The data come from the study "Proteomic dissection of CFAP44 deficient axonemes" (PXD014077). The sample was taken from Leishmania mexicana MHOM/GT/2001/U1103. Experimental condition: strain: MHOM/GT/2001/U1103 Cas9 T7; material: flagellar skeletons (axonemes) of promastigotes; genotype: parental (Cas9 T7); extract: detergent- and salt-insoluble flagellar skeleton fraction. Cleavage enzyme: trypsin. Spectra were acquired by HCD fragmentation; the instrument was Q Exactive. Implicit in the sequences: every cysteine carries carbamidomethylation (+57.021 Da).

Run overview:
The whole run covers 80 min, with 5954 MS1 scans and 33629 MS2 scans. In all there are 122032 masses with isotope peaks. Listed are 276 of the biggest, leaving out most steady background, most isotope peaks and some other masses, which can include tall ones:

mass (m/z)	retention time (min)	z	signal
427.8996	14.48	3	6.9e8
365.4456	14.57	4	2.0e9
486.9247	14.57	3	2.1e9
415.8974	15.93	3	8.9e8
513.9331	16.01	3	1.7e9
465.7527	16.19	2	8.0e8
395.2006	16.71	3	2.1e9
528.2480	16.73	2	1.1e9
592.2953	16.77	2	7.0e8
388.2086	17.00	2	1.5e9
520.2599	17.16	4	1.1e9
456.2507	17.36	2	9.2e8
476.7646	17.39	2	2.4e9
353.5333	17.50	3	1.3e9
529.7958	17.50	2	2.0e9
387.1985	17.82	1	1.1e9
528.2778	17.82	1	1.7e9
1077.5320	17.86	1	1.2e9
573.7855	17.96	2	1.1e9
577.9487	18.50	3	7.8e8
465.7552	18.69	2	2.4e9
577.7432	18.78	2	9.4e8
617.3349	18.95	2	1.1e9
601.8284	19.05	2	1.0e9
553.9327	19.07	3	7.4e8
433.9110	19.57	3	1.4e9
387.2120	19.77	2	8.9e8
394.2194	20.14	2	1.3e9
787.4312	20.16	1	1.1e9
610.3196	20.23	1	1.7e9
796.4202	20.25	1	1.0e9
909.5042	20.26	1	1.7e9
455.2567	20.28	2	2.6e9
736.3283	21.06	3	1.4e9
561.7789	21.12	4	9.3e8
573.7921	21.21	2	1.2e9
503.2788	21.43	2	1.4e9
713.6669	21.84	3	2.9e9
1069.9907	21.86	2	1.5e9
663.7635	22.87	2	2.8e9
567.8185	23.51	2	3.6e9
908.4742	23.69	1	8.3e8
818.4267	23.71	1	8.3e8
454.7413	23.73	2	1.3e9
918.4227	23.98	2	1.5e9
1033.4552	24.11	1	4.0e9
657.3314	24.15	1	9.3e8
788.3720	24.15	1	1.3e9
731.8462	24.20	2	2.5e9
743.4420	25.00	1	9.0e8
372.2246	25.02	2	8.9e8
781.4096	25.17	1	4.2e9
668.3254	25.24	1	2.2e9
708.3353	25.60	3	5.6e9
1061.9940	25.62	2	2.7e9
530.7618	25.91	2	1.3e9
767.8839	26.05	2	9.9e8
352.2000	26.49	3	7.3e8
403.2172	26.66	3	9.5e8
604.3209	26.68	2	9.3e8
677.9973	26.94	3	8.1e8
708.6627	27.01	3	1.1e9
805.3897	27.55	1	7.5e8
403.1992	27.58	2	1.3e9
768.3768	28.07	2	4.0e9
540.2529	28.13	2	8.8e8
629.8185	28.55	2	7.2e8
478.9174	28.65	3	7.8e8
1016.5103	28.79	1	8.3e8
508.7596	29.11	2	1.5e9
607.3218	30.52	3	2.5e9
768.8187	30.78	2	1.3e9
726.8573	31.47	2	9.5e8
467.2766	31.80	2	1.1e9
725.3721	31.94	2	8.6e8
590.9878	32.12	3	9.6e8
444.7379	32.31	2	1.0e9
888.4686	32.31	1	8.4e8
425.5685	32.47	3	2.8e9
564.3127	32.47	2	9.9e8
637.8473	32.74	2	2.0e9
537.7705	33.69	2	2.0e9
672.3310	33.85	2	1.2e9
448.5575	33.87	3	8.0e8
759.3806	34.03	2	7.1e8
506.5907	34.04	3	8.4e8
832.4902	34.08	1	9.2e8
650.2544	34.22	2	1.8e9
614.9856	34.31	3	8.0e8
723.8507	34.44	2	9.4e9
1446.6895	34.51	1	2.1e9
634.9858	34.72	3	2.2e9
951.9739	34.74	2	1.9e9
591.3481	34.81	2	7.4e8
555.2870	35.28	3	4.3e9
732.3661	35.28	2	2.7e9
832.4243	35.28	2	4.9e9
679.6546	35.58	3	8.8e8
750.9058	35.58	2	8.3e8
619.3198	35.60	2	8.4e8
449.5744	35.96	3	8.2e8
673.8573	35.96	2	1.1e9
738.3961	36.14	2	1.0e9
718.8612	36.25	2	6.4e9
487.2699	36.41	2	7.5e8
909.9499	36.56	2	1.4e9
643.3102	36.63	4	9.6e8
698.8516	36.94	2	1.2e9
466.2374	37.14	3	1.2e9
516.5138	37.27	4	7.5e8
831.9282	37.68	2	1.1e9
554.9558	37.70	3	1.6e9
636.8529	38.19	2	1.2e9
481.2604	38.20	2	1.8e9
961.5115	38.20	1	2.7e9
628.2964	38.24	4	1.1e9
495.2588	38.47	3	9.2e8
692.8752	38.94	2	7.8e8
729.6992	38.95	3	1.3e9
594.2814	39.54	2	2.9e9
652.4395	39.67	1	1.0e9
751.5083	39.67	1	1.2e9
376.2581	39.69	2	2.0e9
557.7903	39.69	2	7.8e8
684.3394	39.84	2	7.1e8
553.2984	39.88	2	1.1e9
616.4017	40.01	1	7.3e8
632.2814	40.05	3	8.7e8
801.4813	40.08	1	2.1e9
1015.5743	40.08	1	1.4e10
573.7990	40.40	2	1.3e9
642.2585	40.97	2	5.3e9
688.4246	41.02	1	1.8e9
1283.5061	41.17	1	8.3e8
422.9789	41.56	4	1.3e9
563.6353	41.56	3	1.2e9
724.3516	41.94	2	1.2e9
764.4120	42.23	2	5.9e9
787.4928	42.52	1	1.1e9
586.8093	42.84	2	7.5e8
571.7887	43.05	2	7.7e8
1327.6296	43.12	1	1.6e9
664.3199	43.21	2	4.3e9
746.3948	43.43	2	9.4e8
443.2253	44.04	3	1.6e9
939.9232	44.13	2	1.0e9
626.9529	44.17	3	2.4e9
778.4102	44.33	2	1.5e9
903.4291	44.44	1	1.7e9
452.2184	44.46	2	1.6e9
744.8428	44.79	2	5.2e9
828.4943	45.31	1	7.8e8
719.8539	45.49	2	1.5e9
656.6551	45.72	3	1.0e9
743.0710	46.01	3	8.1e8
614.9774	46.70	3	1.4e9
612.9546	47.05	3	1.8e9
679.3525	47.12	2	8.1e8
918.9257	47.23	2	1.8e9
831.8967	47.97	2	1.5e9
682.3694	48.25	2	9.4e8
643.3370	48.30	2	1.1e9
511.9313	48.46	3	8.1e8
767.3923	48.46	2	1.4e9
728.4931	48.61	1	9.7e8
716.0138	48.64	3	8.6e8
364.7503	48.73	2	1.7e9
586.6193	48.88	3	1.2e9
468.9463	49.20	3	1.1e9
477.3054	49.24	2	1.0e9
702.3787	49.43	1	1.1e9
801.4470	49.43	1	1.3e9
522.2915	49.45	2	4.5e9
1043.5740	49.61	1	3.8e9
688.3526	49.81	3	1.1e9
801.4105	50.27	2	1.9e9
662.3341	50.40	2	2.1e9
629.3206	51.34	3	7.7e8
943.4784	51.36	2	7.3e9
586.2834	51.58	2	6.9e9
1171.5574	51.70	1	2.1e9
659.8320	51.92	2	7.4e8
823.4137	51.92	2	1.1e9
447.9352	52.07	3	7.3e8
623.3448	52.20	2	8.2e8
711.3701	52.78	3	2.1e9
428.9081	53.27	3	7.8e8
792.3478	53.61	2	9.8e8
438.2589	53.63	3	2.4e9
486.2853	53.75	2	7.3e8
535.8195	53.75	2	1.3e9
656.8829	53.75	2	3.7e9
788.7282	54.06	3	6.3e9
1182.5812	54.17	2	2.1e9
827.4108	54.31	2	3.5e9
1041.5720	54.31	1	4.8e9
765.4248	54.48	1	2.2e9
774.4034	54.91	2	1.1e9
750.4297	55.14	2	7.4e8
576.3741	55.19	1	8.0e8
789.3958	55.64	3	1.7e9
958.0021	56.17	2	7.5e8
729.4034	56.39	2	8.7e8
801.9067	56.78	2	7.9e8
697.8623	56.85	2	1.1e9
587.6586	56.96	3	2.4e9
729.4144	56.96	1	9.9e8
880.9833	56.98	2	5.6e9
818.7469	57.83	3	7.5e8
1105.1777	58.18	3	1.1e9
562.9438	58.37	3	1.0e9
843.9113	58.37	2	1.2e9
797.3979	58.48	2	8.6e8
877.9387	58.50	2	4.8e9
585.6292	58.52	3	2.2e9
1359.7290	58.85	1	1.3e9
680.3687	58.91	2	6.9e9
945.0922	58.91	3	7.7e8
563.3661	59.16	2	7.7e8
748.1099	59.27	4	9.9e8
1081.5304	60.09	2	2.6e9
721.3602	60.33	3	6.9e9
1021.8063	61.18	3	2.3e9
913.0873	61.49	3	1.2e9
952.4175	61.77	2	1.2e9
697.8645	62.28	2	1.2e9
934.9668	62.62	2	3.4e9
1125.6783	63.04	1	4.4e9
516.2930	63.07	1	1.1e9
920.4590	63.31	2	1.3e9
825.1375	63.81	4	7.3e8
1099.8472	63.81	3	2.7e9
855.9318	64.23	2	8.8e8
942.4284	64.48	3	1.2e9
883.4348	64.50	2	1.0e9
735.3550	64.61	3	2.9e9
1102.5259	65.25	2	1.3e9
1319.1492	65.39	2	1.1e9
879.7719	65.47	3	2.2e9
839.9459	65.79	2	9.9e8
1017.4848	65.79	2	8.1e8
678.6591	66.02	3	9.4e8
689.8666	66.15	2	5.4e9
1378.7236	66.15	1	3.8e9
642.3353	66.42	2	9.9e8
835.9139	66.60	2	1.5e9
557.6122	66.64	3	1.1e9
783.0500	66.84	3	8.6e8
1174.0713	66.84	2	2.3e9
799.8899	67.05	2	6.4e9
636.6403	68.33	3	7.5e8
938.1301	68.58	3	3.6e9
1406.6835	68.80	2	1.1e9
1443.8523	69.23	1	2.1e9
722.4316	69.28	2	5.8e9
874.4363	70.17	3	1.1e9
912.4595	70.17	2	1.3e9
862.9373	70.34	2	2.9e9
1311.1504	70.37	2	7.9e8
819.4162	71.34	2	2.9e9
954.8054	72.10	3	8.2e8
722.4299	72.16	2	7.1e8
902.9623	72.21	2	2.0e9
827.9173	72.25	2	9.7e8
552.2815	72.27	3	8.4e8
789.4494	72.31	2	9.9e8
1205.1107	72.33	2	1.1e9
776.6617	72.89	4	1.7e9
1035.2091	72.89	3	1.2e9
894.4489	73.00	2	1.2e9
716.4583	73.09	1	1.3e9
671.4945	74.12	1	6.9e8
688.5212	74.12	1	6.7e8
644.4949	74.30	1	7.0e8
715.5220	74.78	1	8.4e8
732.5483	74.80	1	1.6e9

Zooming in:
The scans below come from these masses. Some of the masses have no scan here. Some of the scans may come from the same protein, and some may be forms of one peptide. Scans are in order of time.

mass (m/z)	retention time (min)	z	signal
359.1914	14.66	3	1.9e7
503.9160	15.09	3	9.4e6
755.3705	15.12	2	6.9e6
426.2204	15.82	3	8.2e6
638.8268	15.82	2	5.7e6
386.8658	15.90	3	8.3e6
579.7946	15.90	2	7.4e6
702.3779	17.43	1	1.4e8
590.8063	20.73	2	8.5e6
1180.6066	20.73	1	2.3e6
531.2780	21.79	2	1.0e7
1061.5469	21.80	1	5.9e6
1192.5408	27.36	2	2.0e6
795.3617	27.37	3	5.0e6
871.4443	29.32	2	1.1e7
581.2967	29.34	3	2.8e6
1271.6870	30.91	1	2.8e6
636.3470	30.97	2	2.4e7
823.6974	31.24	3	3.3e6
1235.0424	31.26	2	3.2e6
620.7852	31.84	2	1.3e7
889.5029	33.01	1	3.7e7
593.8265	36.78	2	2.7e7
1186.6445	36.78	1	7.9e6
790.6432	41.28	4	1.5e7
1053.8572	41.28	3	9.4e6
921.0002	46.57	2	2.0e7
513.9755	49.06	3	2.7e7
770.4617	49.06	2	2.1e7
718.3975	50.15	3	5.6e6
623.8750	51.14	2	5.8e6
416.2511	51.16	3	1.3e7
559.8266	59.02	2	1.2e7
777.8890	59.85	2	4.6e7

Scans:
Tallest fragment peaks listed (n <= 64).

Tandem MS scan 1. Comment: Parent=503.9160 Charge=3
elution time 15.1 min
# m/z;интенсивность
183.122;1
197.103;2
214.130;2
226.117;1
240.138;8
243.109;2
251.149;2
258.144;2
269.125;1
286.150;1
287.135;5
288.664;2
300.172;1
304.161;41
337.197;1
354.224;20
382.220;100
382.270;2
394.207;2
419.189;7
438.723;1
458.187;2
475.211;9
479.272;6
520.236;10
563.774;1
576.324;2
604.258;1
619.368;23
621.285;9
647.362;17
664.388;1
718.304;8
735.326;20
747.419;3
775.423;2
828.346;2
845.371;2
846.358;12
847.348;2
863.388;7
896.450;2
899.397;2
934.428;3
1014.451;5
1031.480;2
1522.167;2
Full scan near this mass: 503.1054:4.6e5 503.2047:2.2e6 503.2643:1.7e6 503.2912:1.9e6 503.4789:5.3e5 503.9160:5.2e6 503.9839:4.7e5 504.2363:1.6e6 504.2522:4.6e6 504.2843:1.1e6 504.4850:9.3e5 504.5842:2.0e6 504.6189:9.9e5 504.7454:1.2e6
Interpretation: RGPAPPAQNTTDER - 90%
Protein: Uncharacterized protein (LMXM_09_0760, E9AMS7)
Explained peaks:
m/z 197.103: b2-17
m/z 214.130: b2
m/z 226.117: int(GPA)
m/z 240.138: b5^2
m/z 243.109: int(QN)
m/z 286.150: y2-18
m/z 287.135: y2-17
m/z 288.664: b6^2
m/z 304.161: y2
m/z 354.224: a4
m/z 382.220: b4
m/z 394.207: int(PPAQ)
m/z 419.189: y3
m/z 479.272: b5
m/z 520.236: y4
m/z 576.324: b6
m/z 604.258: y5-17
m/z 619.368: a7
m/z 621.285: y5
m/z 647.362: b7
m/z 718.304: y6-17
m/z 735.326: y6
m/z 775.423: b8
m/z 845.371: y7-18
m/z 846.358: y7-17
m/z 863.388: y7
m/z 934.428: y8
m/z 1014.451: y9-17
m/z 1031.480: y9

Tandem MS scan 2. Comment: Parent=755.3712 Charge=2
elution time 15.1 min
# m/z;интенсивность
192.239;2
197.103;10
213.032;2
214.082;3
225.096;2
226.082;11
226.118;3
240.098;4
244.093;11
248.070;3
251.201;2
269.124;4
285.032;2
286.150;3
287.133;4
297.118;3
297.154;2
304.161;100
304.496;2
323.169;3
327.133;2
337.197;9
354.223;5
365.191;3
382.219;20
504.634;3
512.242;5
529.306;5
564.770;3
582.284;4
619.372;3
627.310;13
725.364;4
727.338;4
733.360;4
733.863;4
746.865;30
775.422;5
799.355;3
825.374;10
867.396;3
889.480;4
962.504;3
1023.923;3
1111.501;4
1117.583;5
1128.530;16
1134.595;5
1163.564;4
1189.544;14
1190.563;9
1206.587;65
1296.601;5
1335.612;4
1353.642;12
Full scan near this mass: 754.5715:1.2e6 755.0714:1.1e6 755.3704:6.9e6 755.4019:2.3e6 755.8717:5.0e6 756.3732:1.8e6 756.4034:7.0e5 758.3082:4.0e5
Same neutral mass as scan 1, at another charge and at about the same time. The peaks in common include scan 1's b4, b8 and y2.
Interpretation: RGPAPPAQNTTDER - 99%
Protein: Uncharacterized protein (LMXM_09_0760, E9AMS7)
Explained peaks:
m/z 197.103: b2-17
m/z 226.118: int(GPA)
m/z 286.150: y2-18
m/z 287.133: y2-17
m/z 297.154: int(PAQ)
m/z 304.161: y2
m/z 323.169: int(GPAP)
m/z 354.223: a4
m/z 365.191: b4-17
m/z 382.219: b4
m/z 564.770: y10^2
m/z 746.865: precursor-17^2
m/z 775.422: b8
m/z 889.480: b9
m/z 1111.501: y10-17
m/z 1128.530: y10
m/z 1189.544: b12-17
m/z 1206.587: b12
m/z 1296.601: y12
m/z 1335.612: b13
m/z 1353.642: y13

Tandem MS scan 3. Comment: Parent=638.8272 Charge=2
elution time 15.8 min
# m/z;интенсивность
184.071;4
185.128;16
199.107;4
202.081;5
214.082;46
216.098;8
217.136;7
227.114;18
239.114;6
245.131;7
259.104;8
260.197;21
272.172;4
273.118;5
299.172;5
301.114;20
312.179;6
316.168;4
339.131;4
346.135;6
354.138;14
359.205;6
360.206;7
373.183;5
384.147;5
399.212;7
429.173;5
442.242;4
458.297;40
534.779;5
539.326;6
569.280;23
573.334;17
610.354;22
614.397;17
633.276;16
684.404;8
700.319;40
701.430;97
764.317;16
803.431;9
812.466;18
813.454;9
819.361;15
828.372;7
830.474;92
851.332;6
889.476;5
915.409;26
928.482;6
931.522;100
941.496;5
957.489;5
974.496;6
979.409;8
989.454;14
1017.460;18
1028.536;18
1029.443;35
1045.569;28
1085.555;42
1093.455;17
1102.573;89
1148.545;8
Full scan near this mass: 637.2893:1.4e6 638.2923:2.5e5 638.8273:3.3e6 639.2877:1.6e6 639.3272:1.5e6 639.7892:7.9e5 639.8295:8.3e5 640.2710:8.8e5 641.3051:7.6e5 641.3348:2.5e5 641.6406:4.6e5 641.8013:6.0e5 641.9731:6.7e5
Interpretation: SSGNTESRPTLK - 99%
Protein: Uncharacterized protein (LMXM_09_0760, E9AMS7)
Explained peaks:
m/z 199.107: int(PT)
m/z 214.082: b3-18
m/z 216.098: int(NT)
m/z 259.104: int(SGN)
m/z 260.197: y2
m/z 273.118: int(GNT)
m/z 346.135: b4
m/z 373.183: int(ESR)
m/z 429.173: b5-18
m/z 442.242: int(SRPT)
m/z 458.297: y4
m/z 614.397: y5
m/z 684.404: y6-17
m/z 701.430: y6
m/z 812.466: y7-18
m/z 813.454: y7-17
m/z 819.361: b8
m/z 830.474: y7
m/z 931.522: y8
m/z 1017.460: b10
m/z 1028.536: y9-17
m/z 1045.569: y9
m/z 1085.555: y10-17
Likely co-fragmented peptide: AINSQMSM[Oxidation]SHR (2+), giving b2 185.128, b3 299.172, y2 312.179, y3 399.212, y5 633.276, y6 764.317, y8 979.409, y9 1093.455

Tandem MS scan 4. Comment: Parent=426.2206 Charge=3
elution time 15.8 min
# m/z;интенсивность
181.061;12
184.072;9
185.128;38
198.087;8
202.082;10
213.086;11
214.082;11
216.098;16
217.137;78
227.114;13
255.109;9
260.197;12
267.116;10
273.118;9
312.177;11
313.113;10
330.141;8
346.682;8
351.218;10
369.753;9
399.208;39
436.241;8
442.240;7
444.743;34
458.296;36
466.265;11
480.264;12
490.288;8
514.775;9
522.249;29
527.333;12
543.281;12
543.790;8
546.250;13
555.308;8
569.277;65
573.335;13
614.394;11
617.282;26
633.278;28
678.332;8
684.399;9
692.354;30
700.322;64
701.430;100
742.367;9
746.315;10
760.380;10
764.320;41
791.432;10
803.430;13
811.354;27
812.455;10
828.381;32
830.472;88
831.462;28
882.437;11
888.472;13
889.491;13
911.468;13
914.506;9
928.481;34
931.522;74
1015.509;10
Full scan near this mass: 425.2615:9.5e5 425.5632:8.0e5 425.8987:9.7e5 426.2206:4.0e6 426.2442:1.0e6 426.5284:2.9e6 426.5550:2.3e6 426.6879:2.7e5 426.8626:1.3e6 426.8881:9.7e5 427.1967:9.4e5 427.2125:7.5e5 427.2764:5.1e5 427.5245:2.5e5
The same neutral mass as scan 3, at another charge and at about the same time. Shared peaks include scan 3's y2, y4, y5, y6, y7 and y8.
Interpretation: SSGNTESRPTLK - 99%
Protein: Uncharacterized protein (LMXM_09_0760, E9AMS7)
Explained peaks:
m/z 214.082: b3-18
m/z 255.109: int(GNT-18)
m/z 260.197: y2
m/z 273.118: int(GNT)
m/z 351.218: y6^2
m/z 442.240: int(SRPT)
m/z 458.296: y4
m/z 466.265: y8^2
m/z 514.775: y9-17^2
m/z 543.281: y10-17^2
m/z 614.394: y5
m/z 684.399: y6-17
m/z 701.430: y6
m/z 812.455: y7-18
m/z 830.472: y7
m/z 931.522: y8

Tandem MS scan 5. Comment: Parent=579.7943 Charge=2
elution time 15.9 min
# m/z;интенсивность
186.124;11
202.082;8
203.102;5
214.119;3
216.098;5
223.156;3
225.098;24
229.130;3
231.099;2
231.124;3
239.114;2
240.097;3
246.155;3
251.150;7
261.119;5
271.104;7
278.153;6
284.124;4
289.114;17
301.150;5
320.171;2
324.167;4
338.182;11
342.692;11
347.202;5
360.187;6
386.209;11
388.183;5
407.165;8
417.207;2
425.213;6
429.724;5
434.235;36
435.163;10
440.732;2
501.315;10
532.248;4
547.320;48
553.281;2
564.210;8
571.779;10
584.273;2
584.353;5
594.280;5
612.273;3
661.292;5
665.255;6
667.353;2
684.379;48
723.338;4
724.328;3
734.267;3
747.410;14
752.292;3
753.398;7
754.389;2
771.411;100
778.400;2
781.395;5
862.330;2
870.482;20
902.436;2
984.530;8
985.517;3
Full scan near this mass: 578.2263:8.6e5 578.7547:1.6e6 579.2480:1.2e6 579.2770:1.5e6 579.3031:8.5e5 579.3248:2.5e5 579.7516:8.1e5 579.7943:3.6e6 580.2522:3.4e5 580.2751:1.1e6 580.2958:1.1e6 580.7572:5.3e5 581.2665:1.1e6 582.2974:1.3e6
Interpretation: SSNVSHLSTAR - 90%
Protein: Uncharacterized protein (LMXM_09_0760, E9AMS7)
Explained peaks:
m/z 186.124: int(NV-28)
m/z 202.082: int(SN)
m/z 214.119: int(NV)
m/z 223.156: int(HL-28)
m/z 225.098: int(SH)
m/z 229.130: y2-17
m/z 246.155: y2
m/z 251.150: int(HL)
m/z 261.119: a3
m/z 271.104: b3-18
m/z 289.114: b3
m/z 301.150: int(SNV)
m/z 320.171: int(SHL-18)
m/z 324.167: int(VSH)
m/z 338.182: int(SHL)
m/z 342.692: y6^2
m/z 347.202: y3
m/z 360.187: a4
m/z 386.209: y7^2
m/z 388.183: b4
m/z 417.207: y4-17
m/z 425.213: int(SHLS)
m/z 434.235: y4
m/z 547.320: y5
m/z 612.273: b6
m/z 667.353: y6-17
m/z 684.379: y6
m/z 753.398: y7-18
m/z 754.389: y7-17
m/z 771.411: y7
m/z 870.482: y8
m/z 984.530: y9

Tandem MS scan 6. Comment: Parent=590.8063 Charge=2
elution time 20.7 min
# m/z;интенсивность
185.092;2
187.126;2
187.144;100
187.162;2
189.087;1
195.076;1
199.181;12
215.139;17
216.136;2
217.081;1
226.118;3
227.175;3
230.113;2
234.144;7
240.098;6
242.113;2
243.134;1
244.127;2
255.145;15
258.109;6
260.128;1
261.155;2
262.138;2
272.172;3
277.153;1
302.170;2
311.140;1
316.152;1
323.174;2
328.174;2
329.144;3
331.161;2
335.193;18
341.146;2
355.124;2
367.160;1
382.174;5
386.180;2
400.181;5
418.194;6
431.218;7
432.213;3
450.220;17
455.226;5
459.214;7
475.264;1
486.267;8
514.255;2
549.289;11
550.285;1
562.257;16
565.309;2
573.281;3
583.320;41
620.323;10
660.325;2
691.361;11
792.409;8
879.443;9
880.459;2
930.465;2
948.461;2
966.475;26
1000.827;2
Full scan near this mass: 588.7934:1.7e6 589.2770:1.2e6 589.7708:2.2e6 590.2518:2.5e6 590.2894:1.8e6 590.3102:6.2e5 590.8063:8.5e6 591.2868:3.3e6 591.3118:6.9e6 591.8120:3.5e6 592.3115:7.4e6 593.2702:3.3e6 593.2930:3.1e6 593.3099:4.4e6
Interpretation: TLSSTAAVDTSK - 99%
Protein: Uncharacterized protein (LMXM_09_0760, E9AMS7)
Explained peaks:
m/z 187.144: a2
m/z 189.087: int(ST)
m/z 215.139: b2
m/z 216.136: y2-18
m/z 217.081: int(DT)
m/z 226.118: int(TAA-18)
m/z 234.144: y2
m/z 244.127: int(TAA)
m/z 302.170: b3
m/z 316.152: int(VDT)
m/z 331.161: int(STAA)
m/z 335.193: y3
m/z 431.218: y9-18^2
m/z 432.213: y4-18
m/z 450.220: y4
m/z 549.289: y5
m/z 620.323: y6
m/z 691.361: y7
m/z 792.409: y8
m/z 879.443: y9
m/z 948.461: y10-18
m/z 966.475: y10

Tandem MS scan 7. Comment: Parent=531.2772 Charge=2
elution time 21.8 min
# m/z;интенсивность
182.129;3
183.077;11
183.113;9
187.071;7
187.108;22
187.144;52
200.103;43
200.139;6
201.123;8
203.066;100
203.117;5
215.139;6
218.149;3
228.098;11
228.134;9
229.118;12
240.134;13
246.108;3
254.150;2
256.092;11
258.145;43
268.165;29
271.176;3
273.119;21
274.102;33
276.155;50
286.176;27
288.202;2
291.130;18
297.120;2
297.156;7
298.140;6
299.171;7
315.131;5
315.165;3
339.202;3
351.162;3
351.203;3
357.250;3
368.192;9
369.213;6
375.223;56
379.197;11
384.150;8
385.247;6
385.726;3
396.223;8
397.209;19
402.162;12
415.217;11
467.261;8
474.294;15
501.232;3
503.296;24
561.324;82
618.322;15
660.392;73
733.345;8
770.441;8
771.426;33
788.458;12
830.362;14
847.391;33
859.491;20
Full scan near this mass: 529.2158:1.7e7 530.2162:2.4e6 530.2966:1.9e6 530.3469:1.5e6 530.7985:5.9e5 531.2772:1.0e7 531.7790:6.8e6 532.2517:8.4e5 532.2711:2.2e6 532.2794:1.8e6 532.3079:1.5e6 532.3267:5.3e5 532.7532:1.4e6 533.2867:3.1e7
Interpretation: SDAQVSVVEK - 99%
Protein: Uncharacterized protein (LMXM_24_1310, E9AWX3)
Explained peaks:
m/z 187.071: int(DA)
m/z 187.108: int(VS)
m/z 200.103: int(AQ)
m/z 200.139: int(QV-28)
m/z 201.123: int(VE-28)
m/z 203.066: b2
m/z 228.134: int(QV)
m/z 229.118: int(VE)
m/z 246.108: a3
m/z 256.092: b3-18
m/z 258.145: y2-18
m/z 268.165: int(VSV-18)
m/z 274.102: b3
m/z 276.155: y2
m/z 286.176: int(VSV)
m/z 297.156: int(QVS-18)
m/z 299.171: int(AQV)
m/z 315.131: int(DAQ)
m/z 315.165: int(QVS)
m/z 375.223: y3
m/z 384.150: b4-18
m/z 385.247: int(VSVV)
m/z 385.726: y7-18^2
m/z 402.162: b4
m/z 415.217: int(SVVE)
m/z 474.294: y4
m/z 501.232: b5
m/z 561.324: y5
m/z 660.392: y6
m/z 770.441: y7-18
m/z 771.426: y7-17
m/z 788.458: y7
m/z 859.491: y8

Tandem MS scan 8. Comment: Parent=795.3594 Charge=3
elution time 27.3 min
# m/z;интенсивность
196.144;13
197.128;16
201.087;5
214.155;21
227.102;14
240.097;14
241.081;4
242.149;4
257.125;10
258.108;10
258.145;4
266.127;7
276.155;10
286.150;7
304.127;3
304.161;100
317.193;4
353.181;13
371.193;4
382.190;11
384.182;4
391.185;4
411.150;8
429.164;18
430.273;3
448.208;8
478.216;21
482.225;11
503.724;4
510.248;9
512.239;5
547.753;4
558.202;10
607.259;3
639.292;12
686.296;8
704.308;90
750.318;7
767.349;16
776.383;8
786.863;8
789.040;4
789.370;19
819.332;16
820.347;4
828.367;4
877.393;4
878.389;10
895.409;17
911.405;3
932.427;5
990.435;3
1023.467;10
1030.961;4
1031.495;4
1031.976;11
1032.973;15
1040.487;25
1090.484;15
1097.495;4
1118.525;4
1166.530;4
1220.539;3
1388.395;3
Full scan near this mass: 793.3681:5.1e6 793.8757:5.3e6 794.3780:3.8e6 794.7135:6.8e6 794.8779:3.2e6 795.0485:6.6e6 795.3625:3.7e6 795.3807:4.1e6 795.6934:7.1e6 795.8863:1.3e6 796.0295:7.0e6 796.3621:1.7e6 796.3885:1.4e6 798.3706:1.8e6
Interpretation: LMHQEQQQAAEGTLDPESDEK - 99%
Protein: Uncharacterized protein (LMXM_09_0760, E9AMS7)
Explained peaks:
m/z 201.087: int(AE)
m/z 227.102: int(PE)
m/z 240.097: int(QE-18)
m/z 257.125: int(QQ)
m/z 258.108: int(QE)
m/z 258.145: y2-18
m/z 266.127: int(HQ)
m/z 276.155: y2
m/z 304.127: y5^2
m/z 382.190: b3
m/z 384.182: b6^2
m/z 391.185: y3
m/z 429.164: int(DPES)
m/z 448.208: b7^2
m/z 478.216: y4
m/z 503.724: b8-17^2
m/z 510.248: b4
m/z 512.239: b8^2
m/z 547.753: b9^2
m/z 558.202: int(PESDE)
m/z 607.259: y5
m/z 639.292: b5
m/z 686.296: y6-18
m/z 704.308: y6
m/z 750.318: b6-17
m/z 767.349: b6
m/z 789.370: precursor-18^3
m/z 819.332: y7
m/z 877.393: b7-18
m/z 878.389: b7-17
m/z 895.409: b7
m/z 932.427: y8
m/z 1023.467: b8
m/z 1090.484: y10

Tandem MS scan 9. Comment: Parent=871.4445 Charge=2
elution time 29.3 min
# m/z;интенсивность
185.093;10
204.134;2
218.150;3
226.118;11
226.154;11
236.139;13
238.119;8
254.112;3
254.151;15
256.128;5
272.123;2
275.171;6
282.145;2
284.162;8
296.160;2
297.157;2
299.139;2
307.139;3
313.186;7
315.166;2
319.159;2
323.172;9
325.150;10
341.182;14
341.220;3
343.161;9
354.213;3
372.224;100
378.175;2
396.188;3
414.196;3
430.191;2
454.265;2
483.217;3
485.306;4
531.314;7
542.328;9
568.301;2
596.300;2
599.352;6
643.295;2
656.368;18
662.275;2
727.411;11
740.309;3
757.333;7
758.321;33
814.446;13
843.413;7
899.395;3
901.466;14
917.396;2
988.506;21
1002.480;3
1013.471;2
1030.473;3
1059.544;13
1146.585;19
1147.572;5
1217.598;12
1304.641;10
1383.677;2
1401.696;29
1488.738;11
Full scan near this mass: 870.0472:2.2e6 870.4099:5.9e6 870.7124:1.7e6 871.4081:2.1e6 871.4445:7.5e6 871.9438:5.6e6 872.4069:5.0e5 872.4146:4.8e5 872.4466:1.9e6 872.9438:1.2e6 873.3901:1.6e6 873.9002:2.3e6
Interpretation: GPVSPSASASSSAGGGLPGAK - 99%
Protein: Uncharacterized protein (LMXM_09_0760, E9AMS7)
Explained peaks:
m/z 185.093: int(SP)
m/z 218.150: y2
m/z 226.118: int(PGA)
m/z 226.154: a3
m/z 236.139: b3-18
m/z 238.119: int(PSA-18)
m/z 254.112: int(SPS-18)
m/z 254.151: b3
m/z 256.128: int(PSA)
m/z 272.123: int(SPS)
m/z 275.171: y3
m/z 284.162: int(PVS)
m/z 313.186: a4
m/z 323.172: b4-18
m/z 341.182: b4
m/z 343.161: int(SPSA)
m/z 354.213: y4-18
m/z 372.224: y4
m/z 414.196: int(PSASA)
m/z 485.306: y5
m/z 542.328: y6
m/z 596.300: b7
m/z 599.352: y7
m/z 656.368: y8
m/z 727.411: y9
m/z 814.446: y10
m/z 901.466: y11
m/z 988.506: y12
m/z 1059.544: y13
m/z 1146.585: y14
m/z 1217.598: y15
m/z 1304.641: y16
m/z 1383.677: y17-18
m/z 1401.696: y17
m/z 1488.738: y18

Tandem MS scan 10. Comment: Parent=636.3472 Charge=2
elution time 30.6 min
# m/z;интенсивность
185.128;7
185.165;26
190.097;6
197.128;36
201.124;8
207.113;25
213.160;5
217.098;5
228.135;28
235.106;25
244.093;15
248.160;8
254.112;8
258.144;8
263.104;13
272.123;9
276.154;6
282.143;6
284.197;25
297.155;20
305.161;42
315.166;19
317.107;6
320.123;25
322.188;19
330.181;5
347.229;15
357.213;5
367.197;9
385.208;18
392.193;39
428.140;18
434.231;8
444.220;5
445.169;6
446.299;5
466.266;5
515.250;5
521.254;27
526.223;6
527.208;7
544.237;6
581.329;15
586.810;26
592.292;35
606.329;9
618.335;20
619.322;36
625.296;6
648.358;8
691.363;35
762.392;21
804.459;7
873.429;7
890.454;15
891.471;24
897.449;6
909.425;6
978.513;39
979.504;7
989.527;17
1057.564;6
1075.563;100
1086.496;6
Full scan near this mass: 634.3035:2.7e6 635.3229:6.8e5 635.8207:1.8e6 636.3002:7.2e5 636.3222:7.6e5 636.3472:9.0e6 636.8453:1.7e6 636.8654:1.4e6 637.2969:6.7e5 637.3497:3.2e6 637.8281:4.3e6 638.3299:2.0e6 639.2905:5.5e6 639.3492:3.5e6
Interpretation: VPPSSLVASSAEK - 99%
Protein: Uncharacterized protein (LMXM_24_1310, E9AWX3)
Explained peaks:
m/z 197.128: b2
m/z 254.112: int(PSS-18)
m/z 258.144: y2-18
m/z 272.123: int(PSS)
m/z 276.154: y2
m/z 282.143: int(PPS)
m/z 385.208: int(PSSL)
m/z 434.231: y4
m/z 521.254: y5
m/z 581.329: b6
m/z 586.810: y12^2
m/z 592.292: y6
m/z 691.363: y7
m/z 804.459: y8
m/z 891.471: y9
m/z 978.513: y10
m/z 1057.564: y11-18
m/z 1075.563: y11
Likely co-fragmented peptide: AVIVQNSDVVTK (2+), giving y2 248.160, b3 284.197, y3 347.229, y4 446.299, y6 648.358, y8 890.454, y9 989.527

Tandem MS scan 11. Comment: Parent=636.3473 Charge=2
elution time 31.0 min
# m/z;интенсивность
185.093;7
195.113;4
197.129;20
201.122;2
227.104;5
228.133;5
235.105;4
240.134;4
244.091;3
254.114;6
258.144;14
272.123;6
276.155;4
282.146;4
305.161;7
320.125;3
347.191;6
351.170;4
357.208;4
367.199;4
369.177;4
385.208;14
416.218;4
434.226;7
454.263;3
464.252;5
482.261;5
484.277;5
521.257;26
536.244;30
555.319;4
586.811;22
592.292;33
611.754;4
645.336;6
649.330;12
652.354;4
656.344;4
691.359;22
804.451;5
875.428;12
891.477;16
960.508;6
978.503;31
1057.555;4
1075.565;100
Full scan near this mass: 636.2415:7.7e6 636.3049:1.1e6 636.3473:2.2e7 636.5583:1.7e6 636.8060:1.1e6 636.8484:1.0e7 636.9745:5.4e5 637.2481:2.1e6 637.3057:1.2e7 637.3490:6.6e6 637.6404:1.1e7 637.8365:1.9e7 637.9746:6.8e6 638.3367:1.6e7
Same precursor as scan 10 and at about the same time. Recurring here: that scan's y5, y6, y7, y8, y9, y10, y11 and y12^2.
Interpretation: VPPSSLVASSAEK - 99%
Protein: Uncharacterized protein (LMXM_24_1310, E9AWX3)
Explained peaks:
m/z 185.093: int(PS)
m/z 195.113: int(PP)
m/z 197.129: b2
m/z 201.122: int(SL)
m/z 254.114: int(PSS-18)
m/z 258.144: y2-18
m/z 272.123: int(PSS)
m/z 276.155: y2
m/z 282.146: int(PPS)
m/z 347.191: y3
m/z 369.177: int(PPSS)
m/z 385.208: int(PSSL)
m/z 416.218: y4-18
m/z 434.226: y4
m/z 482.261: int(PPSSL)
m/z 484.277: int(PSSLV)
m/z 521.257: y5
m/z 586.811: y12^2
m/z 592.292: y6
m/z 691.359: y7
m/z 804.451: y8
m/z 891.477: y9
m/z 960.508: y10-18
m/z 978.503: y10
m/z 1057.555: y11-18
m/z 1075.565: y11

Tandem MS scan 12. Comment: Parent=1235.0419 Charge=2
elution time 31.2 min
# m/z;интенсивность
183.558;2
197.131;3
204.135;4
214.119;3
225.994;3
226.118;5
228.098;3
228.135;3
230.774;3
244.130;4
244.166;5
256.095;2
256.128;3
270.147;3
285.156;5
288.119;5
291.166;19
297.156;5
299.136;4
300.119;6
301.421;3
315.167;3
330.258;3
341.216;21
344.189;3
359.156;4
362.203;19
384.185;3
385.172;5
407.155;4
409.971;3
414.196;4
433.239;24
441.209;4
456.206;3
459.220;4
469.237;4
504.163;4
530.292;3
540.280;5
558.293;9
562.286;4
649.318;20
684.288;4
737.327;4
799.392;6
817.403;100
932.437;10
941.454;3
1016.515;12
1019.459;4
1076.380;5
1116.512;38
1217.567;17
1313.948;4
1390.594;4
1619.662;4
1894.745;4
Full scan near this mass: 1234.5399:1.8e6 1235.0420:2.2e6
Interpretation: AAATSGVQYDDGDTPSDPASEAASGK isolated at M+1 - 98%
Protein: Uncharacterized protein (LMXM_09_0760, E9AMS7)
Explained peaks:
m/z 204.135: y2
m/z 214.119: b3
m/z 226.118: int(AAT-18)
m/z 228.135: int(VQ)
m/z 244.130: int(AAT)
m/z 256.128: int(PAS)
m/z 285.156: int(GVQ)
m/z 288.119: int(ASE)
m/z 291.166: y3
m/z 297.156: b4-18
m/z 300.119: int(PSD)
m/z 315.167: b4
m/z 344.189: y4-18
m/z 359.156: int(ASEA)
m/z 362.203: y4
m/z 384.185: b5-18
m/z 385.172: int(PASE)
m/z 407.155: int(QYD)
m/z 433.239: y5
m/z 441.209: b6-18
m/z 456.206: int(PASEA)
m/z 459.220: b6
m/z 530.292: a7
m/z 540.280: b7-18
m/z 558.293: b7
m/z 562.286: y6
m/z 649.318: y7
m/z 799.392: y9-18
m/z 817.403: y9
m/z 932.437: y10
m/z 1019.459: y11
m/z 1116.512: y12
m/z 1217.567: y13
m/z 1619.662: y17

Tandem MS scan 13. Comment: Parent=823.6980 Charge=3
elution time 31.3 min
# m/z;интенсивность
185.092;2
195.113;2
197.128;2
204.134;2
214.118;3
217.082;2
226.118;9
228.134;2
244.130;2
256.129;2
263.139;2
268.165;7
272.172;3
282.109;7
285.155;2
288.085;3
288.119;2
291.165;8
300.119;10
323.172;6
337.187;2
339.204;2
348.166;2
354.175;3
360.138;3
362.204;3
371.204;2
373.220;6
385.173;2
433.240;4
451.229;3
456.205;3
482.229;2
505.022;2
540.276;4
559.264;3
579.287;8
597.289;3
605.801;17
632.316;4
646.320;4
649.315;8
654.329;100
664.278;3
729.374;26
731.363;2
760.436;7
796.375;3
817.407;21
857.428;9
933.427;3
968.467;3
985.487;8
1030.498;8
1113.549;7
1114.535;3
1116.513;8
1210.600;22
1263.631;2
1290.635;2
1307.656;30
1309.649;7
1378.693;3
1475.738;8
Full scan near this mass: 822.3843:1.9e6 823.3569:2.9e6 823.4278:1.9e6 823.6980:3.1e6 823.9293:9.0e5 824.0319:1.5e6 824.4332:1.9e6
Interpretation: AAATSGVQYDDGDTPSDPASEAASGK isolated at M+1 - 90%
Protein: Uncharacterized protein (LMXM_09_0760, E9AMS7)
Explained peaks:
m/z 204.134: y2
m/z 214.118: b3
m/z 291.165: y3
m/z 362.204: y4
m/z 433.240: y5
m/z 540.276: b7-18
m/z 649.315: y7
m/z 817.407: y9
m/z 1116.513: y12

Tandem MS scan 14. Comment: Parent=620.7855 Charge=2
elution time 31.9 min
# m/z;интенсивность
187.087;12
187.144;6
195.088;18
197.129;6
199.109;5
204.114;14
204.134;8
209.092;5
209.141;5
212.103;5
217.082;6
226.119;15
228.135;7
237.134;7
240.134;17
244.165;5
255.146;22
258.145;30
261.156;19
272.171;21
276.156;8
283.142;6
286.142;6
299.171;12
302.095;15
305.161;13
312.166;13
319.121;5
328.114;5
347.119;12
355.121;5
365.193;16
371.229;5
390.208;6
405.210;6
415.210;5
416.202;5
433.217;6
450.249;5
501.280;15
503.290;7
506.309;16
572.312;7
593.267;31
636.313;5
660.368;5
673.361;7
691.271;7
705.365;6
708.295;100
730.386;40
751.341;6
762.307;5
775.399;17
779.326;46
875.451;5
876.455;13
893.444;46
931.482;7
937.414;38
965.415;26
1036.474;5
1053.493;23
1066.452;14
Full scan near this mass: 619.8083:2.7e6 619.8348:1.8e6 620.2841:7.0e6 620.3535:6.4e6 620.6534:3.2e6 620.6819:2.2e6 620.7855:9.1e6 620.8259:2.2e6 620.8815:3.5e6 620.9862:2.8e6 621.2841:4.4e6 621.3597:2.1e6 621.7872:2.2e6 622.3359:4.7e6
Interpretation: RSSFDDAWEK - 75% / anything else - 25%
Protein: Uncharacterized protein (LMXM_24_1310, E9AWX3), if the peptide is right
Explained peaks:
m/z 258.145: y2-18
m/z 276.156: y2
m/z 593.267: b5
m/z 691.271: b6-17
m/z 708.295: b6
m/z 751.341: a7
m/z 762.307: b7-17
m/z 779.326: b7
m/z 937.414: a8
m/z 965.415: b8
m/z 1066.452: y9-18

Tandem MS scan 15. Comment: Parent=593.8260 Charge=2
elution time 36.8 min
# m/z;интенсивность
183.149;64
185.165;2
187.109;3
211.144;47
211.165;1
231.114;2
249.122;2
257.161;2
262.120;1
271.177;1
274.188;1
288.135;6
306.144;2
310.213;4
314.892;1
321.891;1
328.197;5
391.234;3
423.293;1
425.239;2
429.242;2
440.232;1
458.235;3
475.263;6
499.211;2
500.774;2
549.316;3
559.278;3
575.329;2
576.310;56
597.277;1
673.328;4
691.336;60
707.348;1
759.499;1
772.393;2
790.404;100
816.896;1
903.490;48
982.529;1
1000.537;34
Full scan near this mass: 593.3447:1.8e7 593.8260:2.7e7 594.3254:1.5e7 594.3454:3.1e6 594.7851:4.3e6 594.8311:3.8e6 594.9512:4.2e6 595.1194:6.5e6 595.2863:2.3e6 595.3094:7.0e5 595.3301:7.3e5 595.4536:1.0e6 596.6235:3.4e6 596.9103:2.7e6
Interpretation: SVPLVDTNSVR - 99%
Protein: Uncharacterized protein (LMXM_24_1310, E9AWX3)
Explained peaks:
m/z 183.149: int(PL-28)
m/z 187.109: b2
m/z 211.144: int(PL)
m/z 257.161: y2-17
m/z 274.188: y2
m/z 310.213: int(VPL)
m/z 425.239: int(PLVD)
m/z 458.235: y4-17
m/z 475.263: y4
m/z 500.774: y9^2
m/z 559.278: y5-17
m/z 576.310: y5
m/z 673.328: y6-18
m/z 691.336: y6
m/z 772.393: y7-18
m/z 790.404: y7
m/z 903.490: y8
m/z 982.529: y9-18
m/z 1000.537: y9

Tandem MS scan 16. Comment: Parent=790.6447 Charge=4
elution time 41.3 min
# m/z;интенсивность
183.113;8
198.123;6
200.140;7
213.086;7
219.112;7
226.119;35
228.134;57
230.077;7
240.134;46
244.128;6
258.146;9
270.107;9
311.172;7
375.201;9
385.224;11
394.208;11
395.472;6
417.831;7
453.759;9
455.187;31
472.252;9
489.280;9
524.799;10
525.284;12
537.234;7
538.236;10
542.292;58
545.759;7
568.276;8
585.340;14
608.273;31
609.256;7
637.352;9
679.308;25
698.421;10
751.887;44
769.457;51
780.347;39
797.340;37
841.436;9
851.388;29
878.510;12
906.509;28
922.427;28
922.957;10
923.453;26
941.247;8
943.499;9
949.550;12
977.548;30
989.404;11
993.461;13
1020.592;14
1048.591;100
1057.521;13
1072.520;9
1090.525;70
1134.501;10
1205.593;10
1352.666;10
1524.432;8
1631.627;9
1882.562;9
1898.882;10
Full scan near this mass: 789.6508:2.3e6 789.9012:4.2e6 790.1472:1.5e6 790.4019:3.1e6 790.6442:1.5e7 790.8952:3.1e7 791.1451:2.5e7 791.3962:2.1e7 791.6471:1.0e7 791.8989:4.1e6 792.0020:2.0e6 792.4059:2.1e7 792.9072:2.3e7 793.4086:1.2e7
Interpretation: RVESLLAHAAPQNDINDPGAPAAATAATCEK - 99%
Protein: Uncharacterized protein (LMXM_09_0760, E9AMS7)
Explained peaks:
m/z 198.123: int(PQ-28)
m/z 200.140: int(IN-28)
m/z 213.086: int(DP)
m/z 226.119: int(PQ)
m/z 228.134: int(IN)
m/z 230.077: int(ND)
m/z 240.134: int(AAP)
m/z 244.128: int(AAT)
m/z 258.146: y2-18
m/z 270.107: int(DPG)
m/z 311.172: int(APAA)
m/z 385.224: b3
m/z 394.208: int(PGAPA)
m/z 453.759: b8^2
m/z 455.187: int(PQND)
m/z 472.252: b4
m/z 489.280: b9^2
m/z 524.799: b10^2
m/z 537.234: y4
m/z 545.759: y11^2
m/z 568.276: int(PQNDI)
m/z 585.340: b5
m/z 608.273: y5
m/z 637.352: b12^2
m/z 679.308: y6
m/z 698.421: b6
m/z 751.887: b14^2
m/z 769.457: b7
m/z 780.347: y7
m/z 851.388: y8
m/z 906.509: b8
m/z 922.427: y9
m/z 922.957: b17^2
m/z 977.548: b9
m/z 993.461: y10
m/z 1020.592: a10
m/z 1048.591: b10
m/z 1072.520: y11-18
m/z 1090.525: y11

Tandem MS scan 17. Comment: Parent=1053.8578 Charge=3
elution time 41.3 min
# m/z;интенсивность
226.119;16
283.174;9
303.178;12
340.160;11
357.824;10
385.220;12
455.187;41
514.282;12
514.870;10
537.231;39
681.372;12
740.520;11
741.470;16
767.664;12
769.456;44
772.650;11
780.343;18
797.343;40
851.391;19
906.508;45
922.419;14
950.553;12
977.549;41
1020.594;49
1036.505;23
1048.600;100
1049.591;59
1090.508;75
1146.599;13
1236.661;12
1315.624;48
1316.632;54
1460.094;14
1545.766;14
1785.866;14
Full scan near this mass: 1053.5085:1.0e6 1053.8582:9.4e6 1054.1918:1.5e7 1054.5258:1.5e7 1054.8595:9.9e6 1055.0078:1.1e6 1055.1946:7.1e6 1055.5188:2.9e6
Same neutral mass as scan 16, in a different charge state and at about the same time. Recurring here: that scan's b8, b9, b10, y4, y7, y8, y9 and y11.
Interpretation: RVESLLAHAAPQNDINDPGAPAAATAATCEK - 90%
Protein: Uncharacterized protein (LMXM_09_0760, E9AMS7)
Explained peaks:
m/z 226.119: int(PQ)
m/z 340.160: y6^2
m/z 385.220: b3
m/z 455.187: int(PQND)
m/z 537.231: y4
m/z 769.456: b7
m/z 780.343: y7
m/z 851.391: y8
m/z 906.508: b8
m/z 922.419: y9
m/z 977.549: b9
m/z 1020.594: a10
m/z 1048.600: b10
m/z 1090.508: y11
m/z 1315.624: y14
m/z 1316.632: y14+i

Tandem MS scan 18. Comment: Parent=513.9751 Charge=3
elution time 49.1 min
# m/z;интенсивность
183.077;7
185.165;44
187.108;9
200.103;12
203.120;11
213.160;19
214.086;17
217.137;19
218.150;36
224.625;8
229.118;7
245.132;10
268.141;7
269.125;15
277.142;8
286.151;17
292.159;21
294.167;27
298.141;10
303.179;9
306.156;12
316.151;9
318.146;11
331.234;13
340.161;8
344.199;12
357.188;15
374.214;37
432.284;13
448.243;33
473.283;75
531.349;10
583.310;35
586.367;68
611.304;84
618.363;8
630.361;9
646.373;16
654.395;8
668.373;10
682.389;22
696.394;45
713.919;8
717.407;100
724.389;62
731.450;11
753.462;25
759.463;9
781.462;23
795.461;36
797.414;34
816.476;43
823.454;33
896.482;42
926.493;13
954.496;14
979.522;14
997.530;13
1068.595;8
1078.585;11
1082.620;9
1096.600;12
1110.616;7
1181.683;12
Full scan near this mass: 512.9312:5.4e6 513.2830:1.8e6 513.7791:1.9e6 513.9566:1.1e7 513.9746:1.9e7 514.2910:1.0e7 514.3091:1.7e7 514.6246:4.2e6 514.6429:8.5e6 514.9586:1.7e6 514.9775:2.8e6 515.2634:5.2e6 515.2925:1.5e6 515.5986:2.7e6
Interpretation: IVERPSVLDVTLAK - 99%
Protein: Uncharacterized protein (LMXM_24_1310, E9AWX3)
Explained peaks:
m/z 185.165: a2
m/z 213.160: b2
m/z 218.150: y2
m/z 298.141: int(DVT-18)
m/z 316.151: int(DVT)
m/z 331.234: y3
m/z 432.284: y4
m/z 473.283: y9^2
m/z 531.349: y5
m/z 646.373: y6
m/z 654.395: a6
m/z 682.389: b6
m/z 713.919: y13^2
m/z 753.462: a7
m/z 759.463: y7
m/z 781.462: b7
m/z 1181.683: y11-17
Likely co-fragmented peptide: RHPGYLVMLVAQR (3+), giving b2 294.167, y2 303.179, y3 374.214, b4 448.243, y5 586.367, b5 611.304, y6 717.407, b6 724.389, y7 816.476, b7 823.454, b8 954.496

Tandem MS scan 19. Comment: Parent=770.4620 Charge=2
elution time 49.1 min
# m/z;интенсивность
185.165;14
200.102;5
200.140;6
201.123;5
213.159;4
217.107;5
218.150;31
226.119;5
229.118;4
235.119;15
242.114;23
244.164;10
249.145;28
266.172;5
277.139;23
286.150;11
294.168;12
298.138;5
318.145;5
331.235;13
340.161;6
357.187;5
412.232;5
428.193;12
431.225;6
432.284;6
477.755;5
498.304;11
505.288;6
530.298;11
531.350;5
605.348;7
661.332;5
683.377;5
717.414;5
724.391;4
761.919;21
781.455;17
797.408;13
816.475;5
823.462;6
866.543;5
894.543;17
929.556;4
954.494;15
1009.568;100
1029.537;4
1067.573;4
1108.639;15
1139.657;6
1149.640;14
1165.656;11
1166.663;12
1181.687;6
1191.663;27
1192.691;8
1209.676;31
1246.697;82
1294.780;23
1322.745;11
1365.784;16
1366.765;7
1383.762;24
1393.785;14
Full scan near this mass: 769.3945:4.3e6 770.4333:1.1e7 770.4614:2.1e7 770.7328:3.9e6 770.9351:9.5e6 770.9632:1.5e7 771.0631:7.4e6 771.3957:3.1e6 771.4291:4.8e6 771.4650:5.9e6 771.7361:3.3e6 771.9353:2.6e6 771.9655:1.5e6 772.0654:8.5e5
The same neutral mass as scan 18, in a different charge state and at about the same time. Recurring here: that scan's b2, b7, y2, y3, y4 and y5.
Interpretation: IVERPSVLDVTLAK - 99%
Protein: Uncharacterized protein (LMXM_24_1310, E9AWX3)
Explained peaks:
m/z 185.165: a2
m/z 200.140: y2-18
m/z 201.123: y2-17
m/z 213.159: b2
m/z 218.150: y2
m/z 229.118: int(VE)
m/z 286.150: int(ER)
m/z 331.235: y3
m/z 432.284: y4
m/z 498.304: b4
m/z 505.288: b9^2
m/z 531.350: y5
m/z 605.348: b11^2
m/z 781.455: b7
m/z 866.543: a8
m/z 894.543: b8
m/z 1009.568: b9
m/z 1108.639: b10
m/z 1181.687: y11-17
m/z 1191.663: b11-18
m/z 1209.676: b11
m/z 1393.785: b13
Likely co-fragmented peptide: RHPGYLVMLVAQR (2+), giving b2 294.168, b6 724.391, y7 816.475, b7 823.462, y8 929.556, b8 954.494, y10 1149.640, y11 1246.697, y12 1383.762

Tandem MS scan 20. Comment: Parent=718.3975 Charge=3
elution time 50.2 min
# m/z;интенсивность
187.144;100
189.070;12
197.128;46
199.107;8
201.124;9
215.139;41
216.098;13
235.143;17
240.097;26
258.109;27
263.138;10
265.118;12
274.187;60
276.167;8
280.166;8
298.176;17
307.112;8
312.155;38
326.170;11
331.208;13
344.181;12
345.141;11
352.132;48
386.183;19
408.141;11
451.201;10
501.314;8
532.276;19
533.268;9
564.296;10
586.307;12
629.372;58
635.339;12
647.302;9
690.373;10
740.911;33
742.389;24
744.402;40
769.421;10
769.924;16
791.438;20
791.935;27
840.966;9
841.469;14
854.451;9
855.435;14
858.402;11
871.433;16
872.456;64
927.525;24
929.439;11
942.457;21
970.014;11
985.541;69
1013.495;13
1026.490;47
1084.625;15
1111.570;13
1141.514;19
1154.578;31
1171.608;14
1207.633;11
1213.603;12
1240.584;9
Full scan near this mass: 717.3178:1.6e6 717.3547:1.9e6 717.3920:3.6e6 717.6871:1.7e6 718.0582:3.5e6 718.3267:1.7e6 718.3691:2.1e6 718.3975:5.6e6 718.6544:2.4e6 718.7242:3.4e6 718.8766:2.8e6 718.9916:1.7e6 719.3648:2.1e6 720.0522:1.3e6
Interpretation: TLEQVTPVLPVTARDEEVR isolated at M+1 - 95%
Protein: Uncharacterized protein (LMXM_09_0760, E9AMS7)
Explained peaks:
m/z 187.144: a2
m/z 197.128: b2-18
m/z 215.139: b2
m/z 274.187: y2
m/z 280.166: int(VTP-18)
m/z 298.176: int(VTP)
m/z 326.170: b3-18
m/z 344.181: b3
m/z 532.276: y4
m/z 586.307: y10^2
m/z 647.302: y5
m/z 740.911: y13^2
m/z 769.421: b7
m/z 791.438: y14^2
m/z 791.935: y14^2+i
m/z 840.966: y15^2
m/z 841.469: y15^2+i
m/z 1154.578: y10-17
m/z 1171.608: y10

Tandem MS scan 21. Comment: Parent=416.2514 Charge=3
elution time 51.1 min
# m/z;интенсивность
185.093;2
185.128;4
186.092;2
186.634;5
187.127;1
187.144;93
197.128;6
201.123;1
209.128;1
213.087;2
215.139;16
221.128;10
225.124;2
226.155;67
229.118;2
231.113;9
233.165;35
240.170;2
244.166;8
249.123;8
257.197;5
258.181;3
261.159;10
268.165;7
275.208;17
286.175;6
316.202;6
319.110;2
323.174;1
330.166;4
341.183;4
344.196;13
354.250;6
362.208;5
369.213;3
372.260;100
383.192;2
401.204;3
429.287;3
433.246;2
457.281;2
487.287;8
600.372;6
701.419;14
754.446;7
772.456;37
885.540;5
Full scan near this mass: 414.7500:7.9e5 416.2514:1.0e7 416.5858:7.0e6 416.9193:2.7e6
Interpretation: LFTIATLDPKK - 99%
Protein: Nucleolar RNA-binding protein (LMXM_07_0990, E9ALB6)
Explained peaks:
m/z 185.093: int(DP-28)
m/z 185.128: int(IA)
m/z 186.634: y3^2
m/z 187.144: int(TI-28)
m/z 197.128: int(TI-18)
m/z 201.123: int(LD-28)
m/z 213.087: int(DP)
m/z 215.139: int(TI)
m/z 221.128: int(FT-28)
m/z 226.155: int(PK)
m/z 229.118: int(LD)
m/z 231.113: int(FT-18)
m/z 233.165: a2
m/z 249.123: int(FT)
m/z 257.197: y2-18
m/z 258.181: y2-17
m/z 261.159: b2
m/z 268.165: int(TIA-18)
m/z 275.208: y2
m/z 286.175: int(TIA)
m/z 330.166: int(TLD)
m/z 341.183: int(DPK)
m/z 344.196: b3-18
m/z 354.250: y3-18
m/z 362.208: b3
m/z 372.260: y3
m/z 401.204: int(ATLD)
m/z 433.246: int(FTIA)
m/z 457.281: b4-18
m/z 487.287: y4
m/z 600.372: y5
m/z 701.419: y6
m/z 754.446: y7-18
m/z 772.456: y7
m/z 885.540: y8

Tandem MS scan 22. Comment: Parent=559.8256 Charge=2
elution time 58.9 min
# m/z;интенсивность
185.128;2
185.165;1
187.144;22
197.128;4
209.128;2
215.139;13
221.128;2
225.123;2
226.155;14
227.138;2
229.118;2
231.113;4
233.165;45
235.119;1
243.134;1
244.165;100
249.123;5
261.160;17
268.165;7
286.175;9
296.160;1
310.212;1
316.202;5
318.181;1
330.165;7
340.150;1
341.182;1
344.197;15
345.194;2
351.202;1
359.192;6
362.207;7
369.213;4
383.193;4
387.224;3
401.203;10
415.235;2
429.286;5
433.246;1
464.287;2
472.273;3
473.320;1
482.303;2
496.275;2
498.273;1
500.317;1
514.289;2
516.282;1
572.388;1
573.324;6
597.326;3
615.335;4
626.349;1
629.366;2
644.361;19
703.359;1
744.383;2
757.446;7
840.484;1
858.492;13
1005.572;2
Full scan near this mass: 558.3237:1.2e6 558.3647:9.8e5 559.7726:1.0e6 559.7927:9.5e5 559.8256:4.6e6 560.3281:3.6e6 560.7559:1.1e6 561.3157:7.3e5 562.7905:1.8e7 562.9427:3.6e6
Against scan 21, this peptide measures about 128.10 Da lighter. The peaks in common include scan 21's b2 and b3. Moved by the same mass: scan 21's y3 to 244.165 (y2 here), y4 to 359.192 (y3 here), y5 to 472.273 (y4 here), y6 to 573.324 (y5 here), y7 to 644.361 (y6 here).
Interpretation: LFTIATLDPK - 99%
Protein: Nucleolar RNA-binding protein (LMXM_07_0990, E9ALB6)
Explained peaks:
m/z 185.128: int(IA)
m/z 187.144: int(TI-28)
m/z 197.128: int(TI-18)
m/z 215.139: int(TI)
m/z 221.128: int(FT-28)
m/z 226.155: y2-18
m/z 227.138: y2-17
m/z 229.118: int(LD)
m/z 231.113: int(FT-18)
m/z 233.165: a2
m/z 244.165: y2
m/z 249.123: int(FT)
m/z 261.160: b2
m/z 268.165: int(TIA-18)
m/z 286.175: int(TIA)
m/z 330.165: int(TLD)
m/z 341.182: y3-18
m/z 344.197: b3-18
m/z 359.192: y3
m/z 362.207: b3
m/z 387.224: int(TIAT)
m/z 401.203: int(ATLD)
m/z 433.246: int(FTIA)
m/z 472.273: y4
m/z 573.324: y5
m/z 626.349: y6-18
m/z 629.366: b6-18
m/z 644.361: y6
m/z 757.446: y7
m/z 840.484: y8-18
m/z 858.492: y8

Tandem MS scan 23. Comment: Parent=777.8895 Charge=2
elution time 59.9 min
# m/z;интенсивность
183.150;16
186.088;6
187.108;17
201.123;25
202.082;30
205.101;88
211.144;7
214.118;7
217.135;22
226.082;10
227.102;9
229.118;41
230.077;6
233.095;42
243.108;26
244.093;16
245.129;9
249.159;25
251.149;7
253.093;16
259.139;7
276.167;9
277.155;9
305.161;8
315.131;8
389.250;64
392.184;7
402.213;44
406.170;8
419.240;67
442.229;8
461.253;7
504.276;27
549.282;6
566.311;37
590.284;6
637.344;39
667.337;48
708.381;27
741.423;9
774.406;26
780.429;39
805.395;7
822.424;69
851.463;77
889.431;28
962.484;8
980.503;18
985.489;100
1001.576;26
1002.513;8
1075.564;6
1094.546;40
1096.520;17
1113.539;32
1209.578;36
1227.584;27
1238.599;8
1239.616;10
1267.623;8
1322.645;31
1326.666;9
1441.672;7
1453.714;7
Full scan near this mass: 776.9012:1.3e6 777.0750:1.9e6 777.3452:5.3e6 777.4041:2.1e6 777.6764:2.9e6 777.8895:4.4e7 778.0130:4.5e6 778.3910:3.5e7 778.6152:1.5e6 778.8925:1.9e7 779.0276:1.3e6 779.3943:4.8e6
Interpretation: IDVNQYNAAFPFR - 99%
Protein: Uncharacterized protein (LMXM_24_1310, E9AWX3)
Explained peaks:
m/z 201.123: a2
m/z 229.118: b2
m/z 305.161: y2-17
m/z 402.213: y3-17
m/z 406.170: int(NQY)
m/z 419.240: y3
m/z 442.229: b4
m/z 549.282: y4-17
m/z 566.311: y4
m/z 637.344: y5
m/z 708.381: y6
m/z 805.395: y7-17
m/z 822.424: y7
m/z 985.489: y8
m/z 1096.520: y9-17
m/z 1113.539: y9
m/z 1227.584: y10
m/z 1326.666: y11
m/z 1441.672: y12

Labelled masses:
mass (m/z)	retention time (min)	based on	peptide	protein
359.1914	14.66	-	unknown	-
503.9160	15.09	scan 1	RGPAPPAQNTTDER	Uncharacterized protein (E9AMS7)
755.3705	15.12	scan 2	RGPAPPAQNTTDER	Uncharacterized protein (E9AMS7)
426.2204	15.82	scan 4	SSGNTESRPTLK	Uncharacterized protein (E9AMS7)
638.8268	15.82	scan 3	SSGNTESRPTLK	Uncharacterized protein (E9AMS7)
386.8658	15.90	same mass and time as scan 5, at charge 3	SSNVSHLSTAR	Uncharacterized protein (E9AMS7)
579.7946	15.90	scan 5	SSNVSHLSTAR	Uncharacterized protein (E9AMS7)
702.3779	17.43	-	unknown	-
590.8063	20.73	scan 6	TLSSTAAVDTSK	Uncharacterized protein (E9AMS7)
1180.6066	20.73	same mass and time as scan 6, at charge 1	TLSSTAAVDTSK	Uncharacterized protein (E9AMS7)
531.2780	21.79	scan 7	SDAQVSVVEK	Uncharacterized protein (E9AWX3)
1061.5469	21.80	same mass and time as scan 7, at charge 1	SDAQVSVVEK	Uncharacterized protein (E9AWX3)
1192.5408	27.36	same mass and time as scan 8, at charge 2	LMHQEQQQAAEGTLDPESDEK	Uncharacterized protein (E9AMS7)
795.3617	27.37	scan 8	LMHQEQQQAAEGTLDPESDEK	Uncharacterized protein (E9AMS7)
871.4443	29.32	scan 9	GPVSPSASASSSAGGGLPGAK	Uncharacterized protein (E9AMS7)
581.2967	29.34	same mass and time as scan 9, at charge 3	GPVSPSASASSSAGGGLPGAK	Uncharacterized protein (E9AMS7)
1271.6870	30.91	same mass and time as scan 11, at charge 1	VPPSSLVASSAEK	Uncharacterized protein (E9AWX3)
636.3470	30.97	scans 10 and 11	VPPSSLVASSAEK	Uncharacterized protein (E9AWX3)
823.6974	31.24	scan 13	AAATSGVQYDDGDTPSDPASEAASGK isolated at M+1	Uncharacterized protein (E9AMS7)
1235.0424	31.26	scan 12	AAATSGVQYDDGDTPSDPASEAASGK isolated at M+1	Uncharacterized protein (E9AMS7)
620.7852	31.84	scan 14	RSSFDDAWEK (uncertain)	Uncharacterized protein (E9AWX3), if the peptide is right
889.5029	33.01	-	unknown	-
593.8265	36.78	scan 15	SVPLVDTNSVR	Uncharacterized protein (E9AWX3)
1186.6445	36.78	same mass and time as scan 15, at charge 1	SVPLVDTNSVR	Uncharacterized protein (E9AWX3)
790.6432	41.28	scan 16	RVESLLAHAAPQNDINDPGAPAAATAATCEK	Uncharacterized protein (E9AMS7)
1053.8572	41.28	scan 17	RVESLLAHAAPQNDINDPGAPAAATAATCEK	Uncharacterized protein (E9AMS7)
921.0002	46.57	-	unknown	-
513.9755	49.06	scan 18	IVERPSVLDVTLAK	Uncharacterized protein (E9AWX3)
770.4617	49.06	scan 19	IVERPSVLDVTLAK	Uncharacterized protein (E9AWX3)
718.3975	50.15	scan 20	TLEQVTPVLPVTARDEEVR isolated at M+1	Uncharacterized protein (E9AMS7)
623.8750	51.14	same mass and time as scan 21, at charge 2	LFTIATLDPKK	Nucleolar RNA-binding protein (E9ALB6)
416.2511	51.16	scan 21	LFTIATLDPKK	Nucleolar RNA-binding protein (E9ALB6)
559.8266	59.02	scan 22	LFTIATLDPK	Nucleolar RNA-binding protein (E9ALB6)
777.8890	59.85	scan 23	IDVNQYNAAFPFR	Uncharacterized protein (E9AWX3)

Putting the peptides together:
- Scans 1, 2, 3, 4, 5, 6, 8, 9, 12, 13, 16, 17 and 20: 9 peptides of Uncharacterized protein (LMXM_09_0760, E9AMS7). These scans cover residues 573-586, 817-863, 1654-1695, 1755-1773, 1955-1966, 2054-2065 and 2184-2204 of its 5461 residues.
- Scans 7, 10, 11, 15, 18, 19 and 23: 5 peptides of Uncharacterized protein (LMXM_24_1310, E9AWX3). These scans cover residues 6-42, 117-127 and 149-161 of its 254 residues. Scan 14 may belong here too.
- Scans 21 and 22: 2 peptides of Nucleolar RNA-binding protein (LMXM_07_0990, E9ALB6). These scans cover residues 50-60 of its 341 residues.